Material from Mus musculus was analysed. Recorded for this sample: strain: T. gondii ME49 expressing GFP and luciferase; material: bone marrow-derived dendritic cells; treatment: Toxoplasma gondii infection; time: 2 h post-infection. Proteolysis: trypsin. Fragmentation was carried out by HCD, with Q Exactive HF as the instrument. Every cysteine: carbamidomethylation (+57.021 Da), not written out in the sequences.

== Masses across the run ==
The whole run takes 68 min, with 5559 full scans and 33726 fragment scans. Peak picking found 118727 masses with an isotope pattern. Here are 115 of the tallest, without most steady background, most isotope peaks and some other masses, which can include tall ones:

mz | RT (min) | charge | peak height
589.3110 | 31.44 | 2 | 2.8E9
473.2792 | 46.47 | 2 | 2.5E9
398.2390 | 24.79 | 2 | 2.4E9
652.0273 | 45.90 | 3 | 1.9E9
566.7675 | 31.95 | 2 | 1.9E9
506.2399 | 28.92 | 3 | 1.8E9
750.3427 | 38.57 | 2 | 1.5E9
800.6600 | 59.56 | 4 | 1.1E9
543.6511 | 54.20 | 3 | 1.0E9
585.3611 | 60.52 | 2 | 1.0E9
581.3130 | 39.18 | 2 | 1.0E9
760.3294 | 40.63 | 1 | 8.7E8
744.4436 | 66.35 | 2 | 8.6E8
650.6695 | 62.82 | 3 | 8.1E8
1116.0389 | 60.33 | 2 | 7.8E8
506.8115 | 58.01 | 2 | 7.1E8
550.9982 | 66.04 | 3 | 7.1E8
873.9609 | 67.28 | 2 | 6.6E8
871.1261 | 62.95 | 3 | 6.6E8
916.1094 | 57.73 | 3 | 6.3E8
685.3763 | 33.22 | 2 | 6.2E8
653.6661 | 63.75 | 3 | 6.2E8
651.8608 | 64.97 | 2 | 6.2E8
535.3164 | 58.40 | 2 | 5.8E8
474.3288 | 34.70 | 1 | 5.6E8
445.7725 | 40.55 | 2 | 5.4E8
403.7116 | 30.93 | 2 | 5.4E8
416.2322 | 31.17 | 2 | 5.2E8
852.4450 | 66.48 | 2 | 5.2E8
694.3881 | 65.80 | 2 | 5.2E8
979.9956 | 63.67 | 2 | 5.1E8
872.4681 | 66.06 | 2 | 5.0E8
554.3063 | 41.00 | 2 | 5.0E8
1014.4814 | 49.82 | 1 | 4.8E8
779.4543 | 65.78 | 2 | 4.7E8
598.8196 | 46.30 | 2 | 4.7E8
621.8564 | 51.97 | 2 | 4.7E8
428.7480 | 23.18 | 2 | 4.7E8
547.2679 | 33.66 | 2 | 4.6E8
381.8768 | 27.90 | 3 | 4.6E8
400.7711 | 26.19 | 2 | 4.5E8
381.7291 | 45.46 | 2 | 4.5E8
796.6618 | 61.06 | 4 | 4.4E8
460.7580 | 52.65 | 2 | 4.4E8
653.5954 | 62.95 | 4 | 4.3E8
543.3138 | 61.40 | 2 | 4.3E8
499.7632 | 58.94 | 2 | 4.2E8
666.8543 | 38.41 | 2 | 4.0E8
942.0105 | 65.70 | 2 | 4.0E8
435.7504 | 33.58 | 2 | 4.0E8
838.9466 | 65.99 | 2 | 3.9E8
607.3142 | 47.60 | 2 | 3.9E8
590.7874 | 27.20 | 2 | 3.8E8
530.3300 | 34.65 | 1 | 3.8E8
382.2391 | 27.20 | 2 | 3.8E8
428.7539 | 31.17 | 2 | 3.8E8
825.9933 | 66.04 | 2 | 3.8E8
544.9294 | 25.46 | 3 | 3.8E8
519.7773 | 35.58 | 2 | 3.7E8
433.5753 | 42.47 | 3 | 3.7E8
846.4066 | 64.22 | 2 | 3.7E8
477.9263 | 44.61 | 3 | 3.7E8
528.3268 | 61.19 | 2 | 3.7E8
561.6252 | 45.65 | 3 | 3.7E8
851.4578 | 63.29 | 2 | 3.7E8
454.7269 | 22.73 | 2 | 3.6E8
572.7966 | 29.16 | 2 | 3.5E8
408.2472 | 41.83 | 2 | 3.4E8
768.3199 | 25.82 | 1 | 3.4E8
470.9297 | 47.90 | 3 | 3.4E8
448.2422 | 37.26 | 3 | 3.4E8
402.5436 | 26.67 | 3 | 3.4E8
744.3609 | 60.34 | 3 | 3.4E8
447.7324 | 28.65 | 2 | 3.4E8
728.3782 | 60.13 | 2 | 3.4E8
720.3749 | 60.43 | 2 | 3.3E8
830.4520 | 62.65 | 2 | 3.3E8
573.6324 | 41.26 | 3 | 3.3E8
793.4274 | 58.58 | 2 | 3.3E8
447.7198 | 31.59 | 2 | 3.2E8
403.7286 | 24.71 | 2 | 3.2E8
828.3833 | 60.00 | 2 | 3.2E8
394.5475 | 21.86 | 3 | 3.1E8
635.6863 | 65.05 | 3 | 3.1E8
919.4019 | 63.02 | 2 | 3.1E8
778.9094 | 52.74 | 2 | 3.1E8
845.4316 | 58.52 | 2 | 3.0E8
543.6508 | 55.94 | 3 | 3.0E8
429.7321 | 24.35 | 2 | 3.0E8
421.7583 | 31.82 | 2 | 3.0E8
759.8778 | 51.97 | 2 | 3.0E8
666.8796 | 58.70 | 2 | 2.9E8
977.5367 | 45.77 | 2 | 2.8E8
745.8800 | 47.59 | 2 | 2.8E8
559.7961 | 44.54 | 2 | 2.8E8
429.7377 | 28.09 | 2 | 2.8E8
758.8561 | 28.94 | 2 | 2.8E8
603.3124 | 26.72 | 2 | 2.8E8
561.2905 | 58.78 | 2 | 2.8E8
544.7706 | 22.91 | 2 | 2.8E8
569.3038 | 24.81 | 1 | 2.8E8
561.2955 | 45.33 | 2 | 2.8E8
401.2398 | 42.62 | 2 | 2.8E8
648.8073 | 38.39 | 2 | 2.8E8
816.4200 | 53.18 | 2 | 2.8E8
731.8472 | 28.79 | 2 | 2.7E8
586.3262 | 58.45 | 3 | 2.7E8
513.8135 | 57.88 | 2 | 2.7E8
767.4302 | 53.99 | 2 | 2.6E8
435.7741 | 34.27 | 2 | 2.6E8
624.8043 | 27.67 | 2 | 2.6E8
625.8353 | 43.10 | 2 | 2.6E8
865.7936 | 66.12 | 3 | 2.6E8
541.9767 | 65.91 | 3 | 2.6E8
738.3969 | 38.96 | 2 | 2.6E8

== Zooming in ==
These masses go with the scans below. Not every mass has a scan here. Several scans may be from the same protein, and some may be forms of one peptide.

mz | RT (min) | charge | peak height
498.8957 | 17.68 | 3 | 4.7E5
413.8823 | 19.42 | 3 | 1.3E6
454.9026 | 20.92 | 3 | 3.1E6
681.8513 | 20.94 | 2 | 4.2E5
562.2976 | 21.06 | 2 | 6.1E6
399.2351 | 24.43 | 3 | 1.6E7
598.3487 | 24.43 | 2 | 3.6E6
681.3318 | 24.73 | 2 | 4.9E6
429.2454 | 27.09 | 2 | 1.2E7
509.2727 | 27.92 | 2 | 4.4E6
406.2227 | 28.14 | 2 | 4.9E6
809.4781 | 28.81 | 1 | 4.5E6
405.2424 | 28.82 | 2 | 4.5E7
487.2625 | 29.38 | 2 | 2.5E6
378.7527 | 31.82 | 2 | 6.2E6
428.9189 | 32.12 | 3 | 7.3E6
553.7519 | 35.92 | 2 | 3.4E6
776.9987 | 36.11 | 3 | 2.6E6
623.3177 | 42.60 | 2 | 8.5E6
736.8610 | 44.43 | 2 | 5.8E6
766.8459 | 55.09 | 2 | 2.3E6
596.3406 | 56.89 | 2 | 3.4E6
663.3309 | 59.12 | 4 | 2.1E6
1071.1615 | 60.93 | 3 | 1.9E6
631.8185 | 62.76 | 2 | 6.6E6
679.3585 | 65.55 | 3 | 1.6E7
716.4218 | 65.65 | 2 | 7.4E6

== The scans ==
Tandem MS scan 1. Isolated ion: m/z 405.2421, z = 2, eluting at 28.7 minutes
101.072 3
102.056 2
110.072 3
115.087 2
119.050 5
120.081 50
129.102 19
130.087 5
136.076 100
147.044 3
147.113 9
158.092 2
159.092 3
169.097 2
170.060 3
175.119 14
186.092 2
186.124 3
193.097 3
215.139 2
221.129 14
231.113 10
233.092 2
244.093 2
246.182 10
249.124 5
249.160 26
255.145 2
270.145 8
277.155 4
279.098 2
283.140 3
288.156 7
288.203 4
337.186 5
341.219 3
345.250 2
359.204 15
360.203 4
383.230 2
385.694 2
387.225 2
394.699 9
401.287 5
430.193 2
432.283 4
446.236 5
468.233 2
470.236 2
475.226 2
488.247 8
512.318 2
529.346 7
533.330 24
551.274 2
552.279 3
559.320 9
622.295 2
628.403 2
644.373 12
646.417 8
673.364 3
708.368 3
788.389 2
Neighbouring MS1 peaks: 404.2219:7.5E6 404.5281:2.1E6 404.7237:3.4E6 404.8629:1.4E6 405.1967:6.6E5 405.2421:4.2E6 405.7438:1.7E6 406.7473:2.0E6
Peak labels: 147.11: y1; 246.18: y2; 345.25: y3; 432.28: y4; 533.33: y5; 646.42: y6; 277.16: b2; 129.10: y1-H2O; 130.09: y1-NH3; 628.40: y6-H2O; 249.16: a2; 215.14: int. LT; 270.15: int. TSV-H2O; 288.16: int. TSV; 387.23: int. TSVV; 136.08: immonium Y
Proposed sequence: YLTSVVK - 0.99
From: Cytochrome b-245 light chain (Cyba, Q61462)

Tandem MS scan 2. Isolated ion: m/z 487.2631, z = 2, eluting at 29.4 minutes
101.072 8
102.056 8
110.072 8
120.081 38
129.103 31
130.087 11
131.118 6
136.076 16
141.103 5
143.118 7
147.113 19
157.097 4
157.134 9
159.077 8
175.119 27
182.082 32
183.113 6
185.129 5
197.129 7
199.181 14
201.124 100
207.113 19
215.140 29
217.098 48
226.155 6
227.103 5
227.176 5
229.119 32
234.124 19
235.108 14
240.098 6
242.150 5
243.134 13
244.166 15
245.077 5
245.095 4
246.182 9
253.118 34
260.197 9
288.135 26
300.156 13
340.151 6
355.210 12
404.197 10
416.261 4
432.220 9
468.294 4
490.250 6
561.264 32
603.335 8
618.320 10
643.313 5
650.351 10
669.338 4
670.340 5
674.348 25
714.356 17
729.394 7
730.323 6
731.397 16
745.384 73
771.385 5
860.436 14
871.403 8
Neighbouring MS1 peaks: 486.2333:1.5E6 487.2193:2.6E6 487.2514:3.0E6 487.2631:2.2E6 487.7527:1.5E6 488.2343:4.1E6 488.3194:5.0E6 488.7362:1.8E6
Peak labels: 147.11: y1; 246.18: y2; 490.25: y4; 603.34: y5; 731.40: y6; 860.44: y7; 243.13: b2; 129.10: y1-H2O; 130.09: y1-NH3; 215.14: a2; 101.07: immonium Q; 102.06: immonium E
Proposed sequence: IEQLDEVK - 0.90
From: Nischarin (Nisch, Q80TM9)
Probable second peptide in the scan: DIAIEQER [z=2] - 175.12: y1; 229.12: b2; 300.16: b3; 432.22: y3; 561.26: y4; 670.34: b6; 674.35: y5; 745.38: y6

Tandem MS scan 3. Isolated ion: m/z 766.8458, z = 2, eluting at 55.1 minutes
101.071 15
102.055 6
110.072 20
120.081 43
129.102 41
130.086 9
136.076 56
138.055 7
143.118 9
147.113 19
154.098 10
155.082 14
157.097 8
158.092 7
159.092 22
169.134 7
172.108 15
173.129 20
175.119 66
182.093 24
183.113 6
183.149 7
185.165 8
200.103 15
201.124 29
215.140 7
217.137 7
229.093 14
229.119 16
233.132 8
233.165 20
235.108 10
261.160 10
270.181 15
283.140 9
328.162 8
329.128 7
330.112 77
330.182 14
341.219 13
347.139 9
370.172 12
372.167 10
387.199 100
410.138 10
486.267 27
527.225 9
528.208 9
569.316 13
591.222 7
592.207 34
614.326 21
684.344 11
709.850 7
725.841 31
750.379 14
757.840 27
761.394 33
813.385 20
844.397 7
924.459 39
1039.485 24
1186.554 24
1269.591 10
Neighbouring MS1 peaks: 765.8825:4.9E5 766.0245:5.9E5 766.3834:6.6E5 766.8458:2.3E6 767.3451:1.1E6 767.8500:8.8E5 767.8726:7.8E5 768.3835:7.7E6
Peak labels: 175.12: y1; 387.20: y3; 486.27: y4; 614.33: y5; 761.39: y6; 924.46: y7; 1039.49: y8; 1186.55: y9; 200.10: b2; 347.14: b3; 158.09: y1-NH3; 370.17: y3-NH3; 1269.59: y10-CH4SO; 182.09: b2-H2O; 283.14: b3-CH4SO; 329.13: b3-H2O; 330.11: b3-NH3; 591.22: b5-H2O; 592.21: b5-NH3; 101.07: a1; 172.11: a2; 757.84: precursor-H2O++; 410.14: int. M[Oxidation]FD; 120.08: immonium F; 136.08: immonium Y
Proposed sequence: QAM[Oxidation]FDYFQVPDR - 0.99
From: N-acetyl-D-glucosamine kinase (Nagk, Q9QZ08)

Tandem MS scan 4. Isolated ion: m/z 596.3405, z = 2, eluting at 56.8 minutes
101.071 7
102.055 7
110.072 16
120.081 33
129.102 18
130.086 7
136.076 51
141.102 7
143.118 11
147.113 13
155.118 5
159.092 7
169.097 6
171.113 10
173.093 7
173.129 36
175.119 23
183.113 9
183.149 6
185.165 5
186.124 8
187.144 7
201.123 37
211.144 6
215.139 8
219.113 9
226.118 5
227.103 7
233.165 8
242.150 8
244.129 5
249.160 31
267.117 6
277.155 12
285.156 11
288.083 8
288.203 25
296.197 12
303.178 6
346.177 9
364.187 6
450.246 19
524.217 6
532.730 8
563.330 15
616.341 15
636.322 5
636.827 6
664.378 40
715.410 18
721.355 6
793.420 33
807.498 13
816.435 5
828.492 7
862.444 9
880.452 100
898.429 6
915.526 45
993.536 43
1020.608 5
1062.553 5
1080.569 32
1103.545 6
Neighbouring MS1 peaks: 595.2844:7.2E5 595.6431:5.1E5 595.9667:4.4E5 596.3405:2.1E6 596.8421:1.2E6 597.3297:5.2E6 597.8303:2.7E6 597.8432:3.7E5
Peak labels: 175.12: y1; 288.20: y2; 616.34: y5; 715.41: y6; 828.49: y7; 915.53: y8; 277.16: b2; 364.19: b3; 346.18: b3-H2O; 249.16: a2; 136.08: immonium Y
Proposed sequence: LYSLVNVDLR - 0.99
From: Nischarin (Nisch, Q80TM9)
Probable second peptide in the scan: LSLSETLFQR [z=2] - 201.12: b2; 303.18: y2; 450.25: y3; 563.33: y4; 664.38: y5; 793.42: y6; 880.45: y7; 993.54: y8; 1080.57: y9

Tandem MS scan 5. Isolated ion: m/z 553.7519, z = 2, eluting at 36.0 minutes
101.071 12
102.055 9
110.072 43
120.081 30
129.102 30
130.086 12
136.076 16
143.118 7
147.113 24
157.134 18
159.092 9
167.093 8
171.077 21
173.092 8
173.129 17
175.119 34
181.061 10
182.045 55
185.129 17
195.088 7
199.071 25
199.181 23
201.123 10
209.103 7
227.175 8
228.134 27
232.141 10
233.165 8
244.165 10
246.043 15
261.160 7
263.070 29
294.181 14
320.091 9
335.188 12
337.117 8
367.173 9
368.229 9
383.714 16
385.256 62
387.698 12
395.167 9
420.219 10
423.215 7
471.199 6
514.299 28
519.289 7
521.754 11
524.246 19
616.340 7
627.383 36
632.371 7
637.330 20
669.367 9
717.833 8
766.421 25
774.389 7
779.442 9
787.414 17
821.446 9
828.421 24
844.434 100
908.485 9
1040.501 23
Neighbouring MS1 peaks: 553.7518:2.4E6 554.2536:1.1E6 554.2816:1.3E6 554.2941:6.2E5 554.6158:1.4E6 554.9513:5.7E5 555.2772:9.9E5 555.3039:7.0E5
Peak labels: 175.12: y1; 385.26: y3; 514.30: y4; 627.38: y5; 787.41: y6; 844.43: y7; 263.07: b2; 320.09: b3; 368.23: y3-NH3; 199.07: b2-CH4SO; 521.75: precursor-CH4SO++; 102.06: immonium E
Proposed sequence: DM[Oxidation]GCLEPLR - 0.99
From: Integrin alpha-L (Itgal, P24063)
Probable second peptide in the scan: AEQFLVGTSR [z=2] - 420.22: y4; 519.29: y5; 632.37: y6; 779.44: y7

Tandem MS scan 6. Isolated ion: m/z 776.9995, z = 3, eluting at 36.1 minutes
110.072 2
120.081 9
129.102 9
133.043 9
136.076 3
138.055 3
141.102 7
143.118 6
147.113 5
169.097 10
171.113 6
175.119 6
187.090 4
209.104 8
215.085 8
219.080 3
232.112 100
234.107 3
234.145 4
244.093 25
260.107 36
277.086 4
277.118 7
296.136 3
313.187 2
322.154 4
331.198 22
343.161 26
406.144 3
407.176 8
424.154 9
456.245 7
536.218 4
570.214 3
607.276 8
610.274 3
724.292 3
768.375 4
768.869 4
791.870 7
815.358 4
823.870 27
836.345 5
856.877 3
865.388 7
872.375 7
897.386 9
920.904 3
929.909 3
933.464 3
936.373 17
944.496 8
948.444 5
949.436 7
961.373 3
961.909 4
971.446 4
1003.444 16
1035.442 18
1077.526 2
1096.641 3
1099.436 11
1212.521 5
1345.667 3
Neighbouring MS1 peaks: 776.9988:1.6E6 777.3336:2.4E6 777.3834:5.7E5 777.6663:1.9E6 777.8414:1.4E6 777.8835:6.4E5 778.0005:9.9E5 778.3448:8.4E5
Peak labels: 147.11: y1; 234.15: y2; 331.20: y3; 607.28: y5; 836.35: y7; 949.44: y8; 1077.53: y9; 823.87: y14++; 897.39: y15++; 961.91: y16++; 1035.44: y17++; 260.11: b2; 407.18: b3; 536.22: b4; 129.10: y1-H2O; 313.19: y3-H2O; 791.87: y14-CH4SO++; 815.36: y14-NH3++; 865.39: y15-CH4SO++; 929.91: y16-CH4SO++; 1003.44: y17-CH4SO++; 133.04: a1; 232.11: a2; 244.09: int. NE; 277.09: int. EM[Oxidation]; 277.12: int. FE; 343.16: int. LND; 406.14: int. FEM[Oxidation]-H2O; 424.15: int. FEM[Oxidation]; 570.21: int. PNEND; 120.08: immonium F
Proposed sequence: CVFEM[Oxidation]PNENDKLNDM[Oxidation]EPSK - 0.99
From: Vesicle-associated membrane protein-associated protein A (Vapa, Q9WV55)

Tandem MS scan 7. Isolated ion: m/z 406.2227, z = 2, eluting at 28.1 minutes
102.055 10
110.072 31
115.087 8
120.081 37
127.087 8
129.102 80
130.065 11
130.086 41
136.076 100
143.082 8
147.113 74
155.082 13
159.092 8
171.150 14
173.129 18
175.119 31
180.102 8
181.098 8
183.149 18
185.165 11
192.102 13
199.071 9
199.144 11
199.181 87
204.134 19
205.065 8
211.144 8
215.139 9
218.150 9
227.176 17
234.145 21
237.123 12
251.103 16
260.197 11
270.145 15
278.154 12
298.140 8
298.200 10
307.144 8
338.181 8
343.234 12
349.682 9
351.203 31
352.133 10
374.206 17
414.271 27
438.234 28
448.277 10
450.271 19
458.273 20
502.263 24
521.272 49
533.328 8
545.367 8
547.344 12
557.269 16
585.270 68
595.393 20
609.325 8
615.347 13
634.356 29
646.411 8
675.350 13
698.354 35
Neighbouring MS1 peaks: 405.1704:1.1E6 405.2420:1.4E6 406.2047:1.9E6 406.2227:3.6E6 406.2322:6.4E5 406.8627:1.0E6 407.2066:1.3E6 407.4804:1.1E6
Peak labels: 147.11: y1; 234.15: y2; 438.23: y4; 585.27: y5; 698.35: y6; 349.68: y6++; 227.18: b2; 129.10: y1-H2O; 130.09: y1-NH3; 521.27: y5-CH4SO; 634.36: y6-CH4SO; 199.18: a2; 352.13: int. M[Oxidation]GF; 120.08: immonium F
Proposed sequence: IIM[Oxidation]GFSK - 0.99
From: Very-long-chain 3-oxoacyl-CoA reductase (Hsd17b12, O70503)

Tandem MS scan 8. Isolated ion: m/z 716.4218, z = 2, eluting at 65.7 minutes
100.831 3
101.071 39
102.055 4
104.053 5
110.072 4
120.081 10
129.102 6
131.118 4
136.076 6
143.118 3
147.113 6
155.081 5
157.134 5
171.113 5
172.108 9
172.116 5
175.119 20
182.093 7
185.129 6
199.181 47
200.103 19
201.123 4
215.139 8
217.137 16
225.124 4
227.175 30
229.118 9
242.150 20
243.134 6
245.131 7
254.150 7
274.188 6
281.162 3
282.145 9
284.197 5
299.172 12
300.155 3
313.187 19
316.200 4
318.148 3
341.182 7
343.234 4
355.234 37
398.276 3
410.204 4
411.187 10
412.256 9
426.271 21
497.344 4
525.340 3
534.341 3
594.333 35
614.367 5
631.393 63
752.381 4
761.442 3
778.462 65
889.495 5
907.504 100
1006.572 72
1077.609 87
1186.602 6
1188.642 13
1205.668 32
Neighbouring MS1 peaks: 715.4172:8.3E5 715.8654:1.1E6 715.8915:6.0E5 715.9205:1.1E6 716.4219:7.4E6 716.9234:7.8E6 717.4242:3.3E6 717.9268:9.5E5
Peak labels: 175.12: y1; 274.19: y2; 534.34: y4; 631.39: y5; 778.46: y6; 907.50: y7; 1006.57: y8; 1077.61: y9; 1205.67: y10; 227.18: b2; 355.23: b3; 426.27: b4; 525.34: b5; 614.37: y5-NH3; 761.44: y6-NH3; 889.50: y7-H2O; 1188.64: y10-NH3; 594.33: y10-H2O++; 199.18: a2; 398.28: a4; 497.34: a5; 143.12: int. AV-CO; 171.11: int. AV; 172.11: int. QA-CO; 200.10: int. QA; 201.12: int. VE-CO; 229.12: int. VE; 242.15: int. LQ; 282.15: int. AVE-H2O; 299.17: int. QAV; 300.16: int. AVE; 313.19: int. LQA; 412.26: int. LQAV; 101.07: immonium Q; 102.06: immonium E; 120.08: immonium F
Proposed sequence: ILQAVEFPFLVR - 0.99
From: cAMP-dependent protein kinase catalytic subunit beta (Prkacb, P68181)

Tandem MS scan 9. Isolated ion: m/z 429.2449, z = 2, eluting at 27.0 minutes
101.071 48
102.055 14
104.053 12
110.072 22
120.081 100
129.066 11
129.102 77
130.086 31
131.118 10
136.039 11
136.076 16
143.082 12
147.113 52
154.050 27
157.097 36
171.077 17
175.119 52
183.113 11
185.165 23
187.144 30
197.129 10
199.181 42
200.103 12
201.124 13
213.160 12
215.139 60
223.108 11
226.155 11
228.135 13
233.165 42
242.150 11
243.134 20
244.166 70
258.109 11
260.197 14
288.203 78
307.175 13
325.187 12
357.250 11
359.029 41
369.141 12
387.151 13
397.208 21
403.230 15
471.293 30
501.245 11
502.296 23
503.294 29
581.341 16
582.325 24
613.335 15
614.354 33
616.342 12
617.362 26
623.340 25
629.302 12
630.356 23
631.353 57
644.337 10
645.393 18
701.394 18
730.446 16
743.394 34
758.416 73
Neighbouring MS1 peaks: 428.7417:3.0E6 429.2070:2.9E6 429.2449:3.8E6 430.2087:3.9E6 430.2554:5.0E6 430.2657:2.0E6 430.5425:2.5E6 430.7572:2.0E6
Peak labels: 175.12: y1; 288.20: y2; 403.23: y3; 502.30: y4; 630.36: y5; 701.39: y6; 758.42: y7; 157.10: b2; 228.14: b3; 613.34: y5-NH3; 129.10: a2; 101.07: immonium Q
Proposed sequence: VGAQVDLR - 0.99
From: Caspase-1 (Casp1, P29452)

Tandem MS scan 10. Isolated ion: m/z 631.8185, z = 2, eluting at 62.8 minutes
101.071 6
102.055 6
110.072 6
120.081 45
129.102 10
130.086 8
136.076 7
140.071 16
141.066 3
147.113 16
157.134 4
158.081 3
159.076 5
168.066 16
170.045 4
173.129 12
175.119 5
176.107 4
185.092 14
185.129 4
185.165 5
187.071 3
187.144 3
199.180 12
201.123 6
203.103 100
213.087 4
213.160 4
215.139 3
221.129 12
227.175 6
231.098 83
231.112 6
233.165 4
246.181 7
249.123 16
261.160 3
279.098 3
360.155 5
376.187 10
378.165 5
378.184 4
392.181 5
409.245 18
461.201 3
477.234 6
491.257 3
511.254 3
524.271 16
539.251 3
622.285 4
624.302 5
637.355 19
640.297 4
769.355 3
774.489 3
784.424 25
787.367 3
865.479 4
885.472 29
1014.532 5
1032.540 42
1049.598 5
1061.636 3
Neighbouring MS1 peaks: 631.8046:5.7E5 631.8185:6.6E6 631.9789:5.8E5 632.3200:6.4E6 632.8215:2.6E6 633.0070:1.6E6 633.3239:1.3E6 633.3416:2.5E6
Peak labels: 147.11: y1; 246.18: y2; 409.25: y3; 524.27: y4; 637.36: y5; 784.42: y6; 885.47: y7; 1032.54: y8; 231.10: b2; 378.17: b3; 129.10: y1-H2O; 130.09: y1-NH3; 1014.53: y8-H2O; 213.09: b2-H2O; 360.16: b3-H2O; 461.20: b4-H2O; 203.10: a2; 221.13: int. FT-CO; 231.11: int. FT-H2O; 233.17: int. FL-CO; 249.12: int. FT; 261.16: int. FL; 279.10: int. DY; 376.19: int. FLD; 392.18: int. LDY; 477.23: int. TFLD; 539.25: int. FLDY; 102.06: immonium E; 120.08: immonium F; 136.08: immonium Y
Proposed sequence: TEFTFLDYVK - 0.99
From: Integrin alpha-L (Itgal, P24063)

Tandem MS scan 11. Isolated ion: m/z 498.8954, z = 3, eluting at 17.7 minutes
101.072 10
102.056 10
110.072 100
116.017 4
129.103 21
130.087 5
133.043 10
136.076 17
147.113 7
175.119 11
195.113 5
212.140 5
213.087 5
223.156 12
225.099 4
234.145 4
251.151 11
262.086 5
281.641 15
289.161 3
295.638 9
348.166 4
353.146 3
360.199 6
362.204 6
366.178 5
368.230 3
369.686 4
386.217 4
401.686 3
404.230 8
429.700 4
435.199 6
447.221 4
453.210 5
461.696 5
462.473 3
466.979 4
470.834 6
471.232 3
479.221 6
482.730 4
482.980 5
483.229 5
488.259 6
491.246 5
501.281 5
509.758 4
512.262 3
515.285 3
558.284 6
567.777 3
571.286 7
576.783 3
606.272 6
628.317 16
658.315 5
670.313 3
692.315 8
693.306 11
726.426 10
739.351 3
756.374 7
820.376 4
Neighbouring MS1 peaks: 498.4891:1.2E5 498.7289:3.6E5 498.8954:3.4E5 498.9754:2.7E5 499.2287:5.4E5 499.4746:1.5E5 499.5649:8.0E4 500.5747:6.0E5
Peak labels: 147.11: y1; 362.20: y4; 491.25: y5; 606.27: y6; 693.31: y7; 404.23: b3; 501.28: b4; 129.10: y1-H2O; 130.09: y1-NH3; 386.22: b3-H2O; 101.07: immonium Q; 102.06: immonium E
Proposed sequence: KFQPDGESDESGAK - 0.90
From: Pumilio homolog 3 (Pum3, Q8BKS9)

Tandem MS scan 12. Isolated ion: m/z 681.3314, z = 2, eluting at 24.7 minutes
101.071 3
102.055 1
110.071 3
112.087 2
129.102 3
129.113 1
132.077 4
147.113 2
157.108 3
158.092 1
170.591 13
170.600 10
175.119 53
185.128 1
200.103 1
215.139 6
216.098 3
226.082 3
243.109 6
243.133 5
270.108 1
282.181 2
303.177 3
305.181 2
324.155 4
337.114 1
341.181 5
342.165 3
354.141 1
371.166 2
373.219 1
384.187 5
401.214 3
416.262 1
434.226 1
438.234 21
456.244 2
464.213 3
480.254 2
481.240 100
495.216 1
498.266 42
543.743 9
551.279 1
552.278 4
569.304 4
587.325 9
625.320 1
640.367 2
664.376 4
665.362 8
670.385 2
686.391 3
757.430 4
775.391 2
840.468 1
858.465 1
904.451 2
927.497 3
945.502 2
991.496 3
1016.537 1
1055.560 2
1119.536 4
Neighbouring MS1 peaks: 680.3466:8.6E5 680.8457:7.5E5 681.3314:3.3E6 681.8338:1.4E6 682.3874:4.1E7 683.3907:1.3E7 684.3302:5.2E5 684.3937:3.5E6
Peak labels: 175.12: y1; 303.18: y3; 416.26: y4; 587.33: y6; 686.39: y7; 757.43: y8; 991.50: y10; 243.11: b2; 371.17: b3; 157.11: y1-H2O; 158.09: y1-NH3; 840.47: y9-CH4SO; 927.50: y10-CH4SO; 1055.56: y11-CH4SO; 551.28: y11-H2O++; 226.08: b2-NH3; 354.14: b3-NH3; 101.07: immonium Q; 112.09: immonium R-NH3; 129.11: immonium R
Proposed sequence: NQQSM[Oxidation]AVGNLGAR - 0.99
From: Tyrosine-protein phosphatase non-receptor type 9 (Ptpn9, O35239)
Probable second peptide in the scan: SGAQASSTPLSPTR [z=2] - 216.10: b3; 373.22: y3; 670.39: y6; 858.47: y8; 945.50: y9; 1016.54: y10

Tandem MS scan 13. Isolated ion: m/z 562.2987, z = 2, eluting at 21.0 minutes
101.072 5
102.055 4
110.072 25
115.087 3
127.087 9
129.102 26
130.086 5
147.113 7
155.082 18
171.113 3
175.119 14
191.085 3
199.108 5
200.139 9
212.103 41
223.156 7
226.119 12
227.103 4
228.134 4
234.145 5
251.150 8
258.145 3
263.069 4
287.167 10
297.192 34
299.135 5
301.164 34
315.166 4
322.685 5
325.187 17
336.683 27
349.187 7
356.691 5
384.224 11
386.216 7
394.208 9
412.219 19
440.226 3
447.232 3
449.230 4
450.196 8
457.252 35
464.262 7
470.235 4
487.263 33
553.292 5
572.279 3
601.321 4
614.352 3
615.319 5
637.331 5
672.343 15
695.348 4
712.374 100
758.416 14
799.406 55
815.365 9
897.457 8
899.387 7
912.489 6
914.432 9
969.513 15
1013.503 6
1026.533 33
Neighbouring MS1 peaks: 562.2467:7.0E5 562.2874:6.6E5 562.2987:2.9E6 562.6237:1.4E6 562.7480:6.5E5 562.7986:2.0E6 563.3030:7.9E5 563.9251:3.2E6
Peak labels: 175.12: y1; 487.26: y4; 615.32: y5; 712.37: y6; 356.69: y6++; 799.41: y7; 912.49: y8; 969.51: y9; 1026.53: y10; 155.08: b2; 212.10: b3; 325.19: b4; 412.22: b5; 637.33: b7; 470.24: y4-NH3; 695.35: y6-NH3; 394.21: b5-H2O; 127.09: a2; 297.19: a4; 384.22: a5; 553.29: precursor-H2O++; 171.11: int. GL; 226.12: int. PQ; 228.13: int. GGL; 258.15: int. GLS; 315.17: int. GGLS; 101.07: immonium Q
Proposed sequence: PGGLSPQPSQR - 0.99
From: Integrin alpha-L (Itgal, P24063)

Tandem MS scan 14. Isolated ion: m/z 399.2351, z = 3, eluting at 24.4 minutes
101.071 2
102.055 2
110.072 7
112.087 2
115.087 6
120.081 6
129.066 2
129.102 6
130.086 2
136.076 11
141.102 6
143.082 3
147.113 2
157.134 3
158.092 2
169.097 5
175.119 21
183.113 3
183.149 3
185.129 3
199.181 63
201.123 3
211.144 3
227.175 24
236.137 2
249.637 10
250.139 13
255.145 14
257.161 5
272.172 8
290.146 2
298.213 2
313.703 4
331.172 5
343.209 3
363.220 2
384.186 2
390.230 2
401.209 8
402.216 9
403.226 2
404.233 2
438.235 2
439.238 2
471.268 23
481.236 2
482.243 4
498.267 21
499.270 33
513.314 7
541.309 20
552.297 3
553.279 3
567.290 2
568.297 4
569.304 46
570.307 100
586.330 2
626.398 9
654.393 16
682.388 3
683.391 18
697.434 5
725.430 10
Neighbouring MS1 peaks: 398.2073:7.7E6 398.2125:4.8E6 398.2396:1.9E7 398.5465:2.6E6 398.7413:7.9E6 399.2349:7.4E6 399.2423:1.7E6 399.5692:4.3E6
Peak labels: 175.12: y1; 272.17: y2; 343.21: y3; 471.27: y5; 236.14: y5++; 331.17: b3; 541.31: b5; 654.39: b6; 725.43: b7; 363.22: b7++; 158.09: y1-NH3; 255.15: y2-NH3; 513.31: a5; 626.40: a6; 697.43: a7; 112.09: immonium R-NH3
Proposed sequence: SSRPLLAAGAPR - 0.99
From: Integrin alpha-L (Itgal, P24063)
Probable second peptide in the scan: IIAPPER [z=2] - 227.18: b2; 298.21: b3; 498.27: y4; 569.30: y5; 682.39: y6

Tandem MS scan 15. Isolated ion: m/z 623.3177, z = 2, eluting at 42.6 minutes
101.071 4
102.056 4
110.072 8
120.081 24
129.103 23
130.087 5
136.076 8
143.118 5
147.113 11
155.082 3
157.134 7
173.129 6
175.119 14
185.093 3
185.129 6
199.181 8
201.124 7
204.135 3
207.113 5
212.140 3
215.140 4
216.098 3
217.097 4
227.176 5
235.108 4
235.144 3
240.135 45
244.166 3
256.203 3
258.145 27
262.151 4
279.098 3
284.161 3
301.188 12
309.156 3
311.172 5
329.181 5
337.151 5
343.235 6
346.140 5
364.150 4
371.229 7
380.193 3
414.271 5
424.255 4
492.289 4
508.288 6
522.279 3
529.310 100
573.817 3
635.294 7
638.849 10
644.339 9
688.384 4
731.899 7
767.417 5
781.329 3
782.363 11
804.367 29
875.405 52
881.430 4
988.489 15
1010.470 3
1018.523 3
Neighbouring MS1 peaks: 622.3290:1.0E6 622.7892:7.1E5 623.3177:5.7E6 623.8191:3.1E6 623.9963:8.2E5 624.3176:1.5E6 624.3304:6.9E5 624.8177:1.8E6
Peak labels: 175.12: y1; 262.15: y2; 529.31: y5; 644.34: y6; 804.37: y7; 875.41: y8; 988.49: y9; 258.15: b3; 371.23: b4; 240.14: b3-H2O; 424.26: b5-H2O; 343.24: a4; 155.08: int. PG; 157.13: int. LA-CO; 173.13: int. SL-CO; 185.13: int. LA; 199.18: int. LL-CO; 201.12: int. SL; 227.18: int. LL
Proposed sequence: GSLLACDPGLSR - 0.99
From: Integrin alpha-L (Itgal, P24063)

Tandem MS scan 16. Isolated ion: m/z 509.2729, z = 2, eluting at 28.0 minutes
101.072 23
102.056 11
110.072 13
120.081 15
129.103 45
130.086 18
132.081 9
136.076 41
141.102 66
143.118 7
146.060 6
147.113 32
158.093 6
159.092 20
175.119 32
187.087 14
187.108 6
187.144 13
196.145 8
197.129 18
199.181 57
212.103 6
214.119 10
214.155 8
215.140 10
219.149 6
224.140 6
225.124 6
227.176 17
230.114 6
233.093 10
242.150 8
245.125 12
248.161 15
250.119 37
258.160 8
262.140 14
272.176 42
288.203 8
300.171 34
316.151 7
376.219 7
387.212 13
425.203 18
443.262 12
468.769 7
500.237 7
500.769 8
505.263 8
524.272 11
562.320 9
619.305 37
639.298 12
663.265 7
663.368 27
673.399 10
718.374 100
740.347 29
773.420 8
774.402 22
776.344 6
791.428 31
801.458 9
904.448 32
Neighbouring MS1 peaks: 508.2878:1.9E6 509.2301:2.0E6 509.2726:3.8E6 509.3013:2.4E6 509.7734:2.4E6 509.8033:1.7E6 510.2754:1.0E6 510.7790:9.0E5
Peak labels: 147.11: y1; 248.16: y2; 376.22: y3; 505.26: y4; 619.31: y5; 718.37: y6; 904.45: y7; 300.17: b2; 129.10: y1-H2O; 130.09: y1-NH3; 272.18: a2; 101.07: immonium Q; 102.06: immonium E; 159.09: immonium W
Proposed sequence: IWVNEQTK - 0.99
From: Dipeptidyl peptidase 9 (Dpp9, Q8BVG4)
Probable second peptide in the scan: NYTDVYDK [z=2] - 262.14: y2; 425.20: y3; 524.27: y4; 639.30: y5; 740.35: y6

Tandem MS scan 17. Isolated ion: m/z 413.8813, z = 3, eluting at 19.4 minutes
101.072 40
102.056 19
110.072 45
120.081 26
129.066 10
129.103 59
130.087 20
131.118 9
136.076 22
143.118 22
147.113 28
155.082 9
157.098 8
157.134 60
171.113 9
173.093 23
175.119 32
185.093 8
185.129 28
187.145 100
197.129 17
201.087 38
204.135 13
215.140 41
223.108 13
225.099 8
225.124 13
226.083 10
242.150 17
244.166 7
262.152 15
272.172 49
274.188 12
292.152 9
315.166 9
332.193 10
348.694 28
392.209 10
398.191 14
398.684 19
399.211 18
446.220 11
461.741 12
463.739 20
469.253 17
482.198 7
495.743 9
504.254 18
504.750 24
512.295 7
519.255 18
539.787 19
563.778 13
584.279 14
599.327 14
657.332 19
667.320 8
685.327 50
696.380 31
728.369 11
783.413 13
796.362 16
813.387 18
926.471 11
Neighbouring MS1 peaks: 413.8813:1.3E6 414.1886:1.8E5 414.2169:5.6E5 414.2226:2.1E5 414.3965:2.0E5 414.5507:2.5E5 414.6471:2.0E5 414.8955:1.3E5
Peak labels: 147.11: y1; 204.14: y2; 332.19: y3; 469.25: y4; 584.28: y5; 685.33: y6; 813.39: y7; 926.47: y8; 463.74: y8++; 563.78: y10++; 185.13: b2; 129.10: y1-H2O; 130.09: y1-NH3; 315.17: y3-NH3; 667.32: y6-H2O; 796.36: y7-NH3; 398.19: y7-H2O++; 398.68: y7-NH3++; 519.26: y9-H2O++; 446.22: b8-NH3++; 157.13: a2; 482.20: int. QTDH; 101.07: immonium Q; 102.06: immonium E; 110.07: immonium H
Proposed sequence: LAELQTDHQGK - 0.99
From: Dipeptidyl peptidase 9 (Dpp9, Q8BVG4)

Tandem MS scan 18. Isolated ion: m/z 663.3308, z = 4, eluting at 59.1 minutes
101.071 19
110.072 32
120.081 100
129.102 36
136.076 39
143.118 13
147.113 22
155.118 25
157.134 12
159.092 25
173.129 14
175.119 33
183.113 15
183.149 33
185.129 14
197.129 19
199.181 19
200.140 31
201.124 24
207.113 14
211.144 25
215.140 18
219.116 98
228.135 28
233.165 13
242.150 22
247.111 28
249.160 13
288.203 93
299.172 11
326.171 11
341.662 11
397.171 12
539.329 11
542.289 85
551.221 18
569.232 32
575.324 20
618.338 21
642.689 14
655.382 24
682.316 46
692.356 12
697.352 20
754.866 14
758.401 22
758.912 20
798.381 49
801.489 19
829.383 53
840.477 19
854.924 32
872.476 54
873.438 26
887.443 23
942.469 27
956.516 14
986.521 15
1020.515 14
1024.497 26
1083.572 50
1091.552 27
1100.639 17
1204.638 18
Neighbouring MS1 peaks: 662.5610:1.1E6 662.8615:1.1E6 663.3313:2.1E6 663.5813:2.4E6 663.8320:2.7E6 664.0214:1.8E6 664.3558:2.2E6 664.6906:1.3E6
Peak labels: 175.12: y1; 288.20: y2; 758.40: y6; 887.44: y7; 1024.50: y8; 697.35: y12++; 754.87: y13++; 798.38: y14++; 854.92: y15++; 569.23: b5; 682.32: b6; 341.66: b6++; 829.38: b7; 942.47: b8; 551.22: b5-H2O; 873.44: b16-H2O++; 173.13: int. IS-CO; 183.11: int. IS-H2O; 197.13: int. TL-H2O; 200.14: int. NL-CO; 201.12: int. IS; 215.14: int. TL; 228.14: int. NL; 299.17: int. ANL; 110.07: immonium H; 120.08: immonium F
Proposed sequence: HSENTLFIISDAANLHEFHADLR - 0.99
From: Nischarin (Nisch, Q80TM9)

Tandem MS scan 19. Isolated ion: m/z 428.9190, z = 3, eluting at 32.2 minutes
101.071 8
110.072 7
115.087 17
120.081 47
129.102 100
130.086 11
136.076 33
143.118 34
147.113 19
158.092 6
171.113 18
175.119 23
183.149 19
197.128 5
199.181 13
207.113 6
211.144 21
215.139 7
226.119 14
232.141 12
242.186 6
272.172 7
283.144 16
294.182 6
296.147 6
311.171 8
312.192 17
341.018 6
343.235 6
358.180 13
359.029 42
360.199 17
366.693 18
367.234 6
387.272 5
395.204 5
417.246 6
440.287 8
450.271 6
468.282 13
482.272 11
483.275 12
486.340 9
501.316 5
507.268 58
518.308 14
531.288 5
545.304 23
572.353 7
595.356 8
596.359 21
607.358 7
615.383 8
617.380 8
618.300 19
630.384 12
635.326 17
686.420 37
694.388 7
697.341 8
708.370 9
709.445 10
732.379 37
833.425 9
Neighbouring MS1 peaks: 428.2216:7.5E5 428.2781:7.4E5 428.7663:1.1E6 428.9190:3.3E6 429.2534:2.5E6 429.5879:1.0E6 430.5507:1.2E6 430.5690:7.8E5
Peak labels: 175.12: y1; 232.14: y2; 360.20: y3; 507.27: y4; 635.33: y5; 732.38: y6; 366.69: y6++; 833.43: y7; 242.19: b2; 158.09: y1-NH3; 618.30: y5-NH3; 358.18: y6-NH3++; 518.31: b9-H2O++; 294.18: int. PLT-H2O; 312.19: int. PLT; 440.29: int. KPLT; 101.07: immonium Q; 120.08: immonium F
Proposed sequence: IKPLTPQFQGR - 0.99
From: Integrin alpha-L (Itgal, P24063)

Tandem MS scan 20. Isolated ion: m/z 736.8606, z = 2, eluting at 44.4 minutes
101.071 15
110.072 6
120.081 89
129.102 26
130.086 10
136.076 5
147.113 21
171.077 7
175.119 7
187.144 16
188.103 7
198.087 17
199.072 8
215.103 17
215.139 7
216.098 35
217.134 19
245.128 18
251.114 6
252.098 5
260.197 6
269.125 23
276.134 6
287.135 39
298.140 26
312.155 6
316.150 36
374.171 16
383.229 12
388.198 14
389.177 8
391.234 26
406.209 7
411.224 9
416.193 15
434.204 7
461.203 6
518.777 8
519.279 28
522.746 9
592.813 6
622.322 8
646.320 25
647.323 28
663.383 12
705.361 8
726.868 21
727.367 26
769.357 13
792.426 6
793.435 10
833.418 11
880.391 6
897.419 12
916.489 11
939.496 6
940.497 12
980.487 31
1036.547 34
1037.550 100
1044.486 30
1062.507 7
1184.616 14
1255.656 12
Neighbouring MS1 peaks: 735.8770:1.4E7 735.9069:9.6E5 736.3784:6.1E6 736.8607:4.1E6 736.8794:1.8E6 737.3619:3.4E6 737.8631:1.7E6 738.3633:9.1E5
Peak labels: 147.11: y1; 260.20: y2; 622.32: y5; 769.36: y6; 897.42: y7; 1044.49: y8; 522.75: y8++; 215.10: b2; 316.15: b3; 129.10: y1-H2O; 130.09: y1-NH3; 705.36: y6-CH4SO; 833.42: y7-CH4SO; 880.39: y7-NH3; 980.49: y8-CH4SO; 298.14: b3-H2O; 411.22: b4-H2O; 101.07: immonium Q; 120.08: immonium F
Proposed sequence: VDTIFQM[Oxidation]M[Oxidation]NTLK - 0.99
From: Caspase-1 (Casp1, P29452)
Probable second peptide in the scan: QSAFPFESGKPFK [z=2] - 216.10: b2; 287.14: b3; 391.23: y3; 434.20: b4; 663.38: y6; 792.43: y7; 939.50: y8; 1036.55: y9

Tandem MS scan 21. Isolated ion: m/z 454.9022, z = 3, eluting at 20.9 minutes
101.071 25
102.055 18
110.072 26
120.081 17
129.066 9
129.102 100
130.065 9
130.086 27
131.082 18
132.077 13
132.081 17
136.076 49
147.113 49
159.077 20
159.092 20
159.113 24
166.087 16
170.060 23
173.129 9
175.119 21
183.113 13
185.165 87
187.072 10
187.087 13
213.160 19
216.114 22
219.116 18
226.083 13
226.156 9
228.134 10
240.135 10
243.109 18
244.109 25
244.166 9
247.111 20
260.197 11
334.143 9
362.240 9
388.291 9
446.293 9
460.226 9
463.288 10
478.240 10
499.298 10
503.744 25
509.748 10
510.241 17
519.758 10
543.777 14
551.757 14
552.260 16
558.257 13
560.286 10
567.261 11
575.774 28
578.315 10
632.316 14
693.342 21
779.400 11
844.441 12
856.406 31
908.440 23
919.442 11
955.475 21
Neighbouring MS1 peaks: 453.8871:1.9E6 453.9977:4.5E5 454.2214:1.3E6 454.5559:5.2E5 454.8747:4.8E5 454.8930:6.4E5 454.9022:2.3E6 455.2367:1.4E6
Peak labels: 147.11: y1; 260.20: y2; 388.29: y3; 779.40: y6; 908.44: y7; 575.77: y9++; 632.32: y10++; 213.16: b2; 552.26: b9++; 129.10: y1-H2O; 130.09: y1-NH3; 844.44: y7-CH4SO; 509.75: y8-H2O++; 510.24: y8-NH3++; 543.78: y9-CH4SO++; 567.26: y9-NH3++; 185.17: a2; 101.07: immonium Q; 102.06: immonium E
Proposed sequence: VLNQEEM[Oxidation]DKIK - 0.99
From: Caspase-1 (Casp1, P29452)
Probable second peptide in the scan: ASVM[Oxidation]VYDDTSKK [z=3] - 159.08: b2; 362.24: y3; 463.29: y4; 578.32: y5; 693.34: y6; 856.41: y7; 955.48: y8

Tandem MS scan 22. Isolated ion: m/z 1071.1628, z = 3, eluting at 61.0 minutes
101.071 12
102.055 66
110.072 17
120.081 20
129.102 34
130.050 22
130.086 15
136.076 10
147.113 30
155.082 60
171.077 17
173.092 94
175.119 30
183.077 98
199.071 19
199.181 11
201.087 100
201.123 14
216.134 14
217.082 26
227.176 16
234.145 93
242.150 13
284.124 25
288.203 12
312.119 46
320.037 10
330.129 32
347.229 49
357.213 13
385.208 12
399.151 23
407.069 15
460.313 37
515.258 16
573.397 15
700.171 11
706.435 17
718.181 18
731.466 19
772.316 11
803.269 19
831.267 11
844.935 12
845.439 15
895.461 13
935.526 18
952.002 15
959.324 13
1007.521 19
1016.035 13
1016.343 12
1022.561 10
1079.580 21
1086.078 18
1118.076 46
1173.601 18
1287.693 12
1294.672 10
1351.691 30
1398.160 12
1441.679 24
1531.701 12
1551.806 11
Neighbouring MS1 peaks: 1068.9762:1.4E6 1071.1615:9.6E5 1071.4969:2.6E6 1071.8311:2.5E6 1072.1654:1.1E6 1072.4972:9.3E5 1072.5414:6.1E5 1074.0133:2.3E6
Peak labels: no assignments
Proposed sequence: unassigned

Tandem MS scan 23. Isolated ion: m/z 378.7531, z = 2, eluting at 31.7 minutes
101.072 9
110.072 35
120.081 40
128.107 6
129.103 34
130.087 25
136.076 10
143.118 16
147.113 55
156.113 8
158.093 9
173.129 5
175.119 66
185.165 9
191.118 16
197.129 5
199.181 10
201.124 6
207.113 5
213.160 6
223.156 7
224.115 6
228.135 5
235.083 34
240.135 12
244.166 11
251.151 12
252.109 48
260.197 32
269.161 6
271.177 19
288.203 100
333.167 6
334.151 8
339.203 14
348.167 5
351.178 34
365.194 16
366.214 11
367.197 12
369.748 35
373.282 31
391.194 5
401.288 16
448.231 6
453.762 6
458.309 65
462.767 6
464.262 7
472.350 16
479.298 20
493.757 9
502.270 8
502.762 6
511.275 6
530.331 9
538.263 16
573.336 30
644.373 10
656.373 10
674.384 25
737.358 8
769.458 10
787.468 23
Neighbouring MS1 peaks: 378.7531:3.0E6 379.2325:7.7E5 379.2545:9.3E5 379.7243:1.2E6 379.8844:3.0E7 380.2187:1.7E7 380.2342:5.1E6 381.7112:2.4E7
Peak labels: 147.11: y1; 260.20: y2; 373.28: y3; 472.35: y4; 129.10: y1-H2O; 130.09: y1-NH3; 366.21: b4-H2O; 367.20: b4-NH3; 479.30: b5-H2O; 101.07: a1; 158.09: a2; 369.75: precursor-H2O++
Proposed sequence: QGVVLLK - 0.98
From: Caspase-1 (Casp1, P29452)

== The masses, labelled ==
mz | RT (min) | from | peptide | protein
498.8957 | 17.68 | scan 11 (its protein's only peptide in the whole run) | KFQPDGESDESGAK | Pum3 (rests on one peptide)
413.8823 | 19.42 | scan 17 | LAELQTDHQGK | Dpp9
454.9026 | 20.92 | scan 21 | VLNQEEM[Oxidation]DKIK | Casp1
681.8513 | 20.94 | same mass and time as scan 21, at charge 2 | VLNQEEM[Oxidation]DKIK | Casp1
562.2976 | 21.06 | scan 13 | PGGLSPQPSQR | Itgal
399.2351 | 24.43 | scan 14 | SSRPLLAAGAPR | Itgal
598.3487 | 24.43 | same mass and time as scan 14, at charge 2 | SSRPLLAAGAPR | Itgal
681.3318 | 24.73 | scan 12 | NQQSM[Oxidation]AVGNLGAR | Ptpn9
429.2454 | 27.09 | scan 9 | VGAQVDLR | Casp1
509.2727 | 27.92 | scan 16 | IWVNEQTK | Dpp9
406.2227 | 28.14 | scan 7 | IIM[Oxidation]GFSK | Hsd17b12
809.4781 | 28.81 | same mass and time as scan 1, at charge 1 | YLTSVVK | Cyba
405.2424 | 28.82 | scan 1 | YLTSVVK | Cyba
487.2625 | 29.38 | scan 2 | IEQLDEVK | Nisch
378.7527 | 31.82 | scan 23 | QGVVLLK | Casp1
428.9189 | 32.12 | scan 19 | IKPLTPQFQGR | Itgal
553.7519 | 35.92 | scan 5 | DM[Oxidation]GCLEPLR | Itgal
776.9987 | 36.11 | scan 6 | CVFEM[Oxidation]PNENDKLNDM[Oxidation]EPSK | Vapa
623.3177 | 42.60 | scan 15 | GSLLACDPGLSR | Itgal
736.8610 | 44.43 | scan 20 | VDTIFQM[Oxidation]M[Oxidation]NTLK | Casp1
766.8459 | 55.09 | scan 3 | QAM[Oxidation]FDYFQVPDR | Nagk
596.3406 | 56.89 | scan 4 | LYSLVNVDLR | Nisch
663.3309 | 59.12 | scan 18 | HSENTLFIISDAANLHEFHADLR | Nisch
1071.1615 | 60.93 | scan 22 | unassigned | -
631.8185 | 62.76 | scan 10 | TEFTFLDYVK | Itgal
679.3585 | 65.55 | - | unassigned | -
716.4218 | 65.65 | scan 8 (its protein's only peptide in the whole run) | ILQAVEFPFLVR | Prkacb (rests on one peptide)

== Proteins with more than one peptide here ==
- Scans 2, 4 and 18: 3 peptides of Nischarin (Nisch, Q80TM9). These scans cover residues 378-387, 391-398 and 786-808 of its 1593 residues.
- Scans 5, 10, 13, 14, 15 and 19: 6 peptides of Integrin alpha-L (Itgal, P24063). These scans cover residues 103-114, 201-210, 413-424, 556-566, 654-664 and 1149-1157 of its 1162 residues.
- Scans 9, 20, 21 and 23: 4 peptides of Caspase-1 (Casp1, P29452). These scans cover residues 34-44, 179-186, 257-268 and 289-295 of its 402 residues.
- Scans 16 and 17: 2 peptides of Dipeptidyl peptidase 9 (Dpp9, Q8BVG4). These scans cover residues 318-328 and 503-510 of its 862 residues.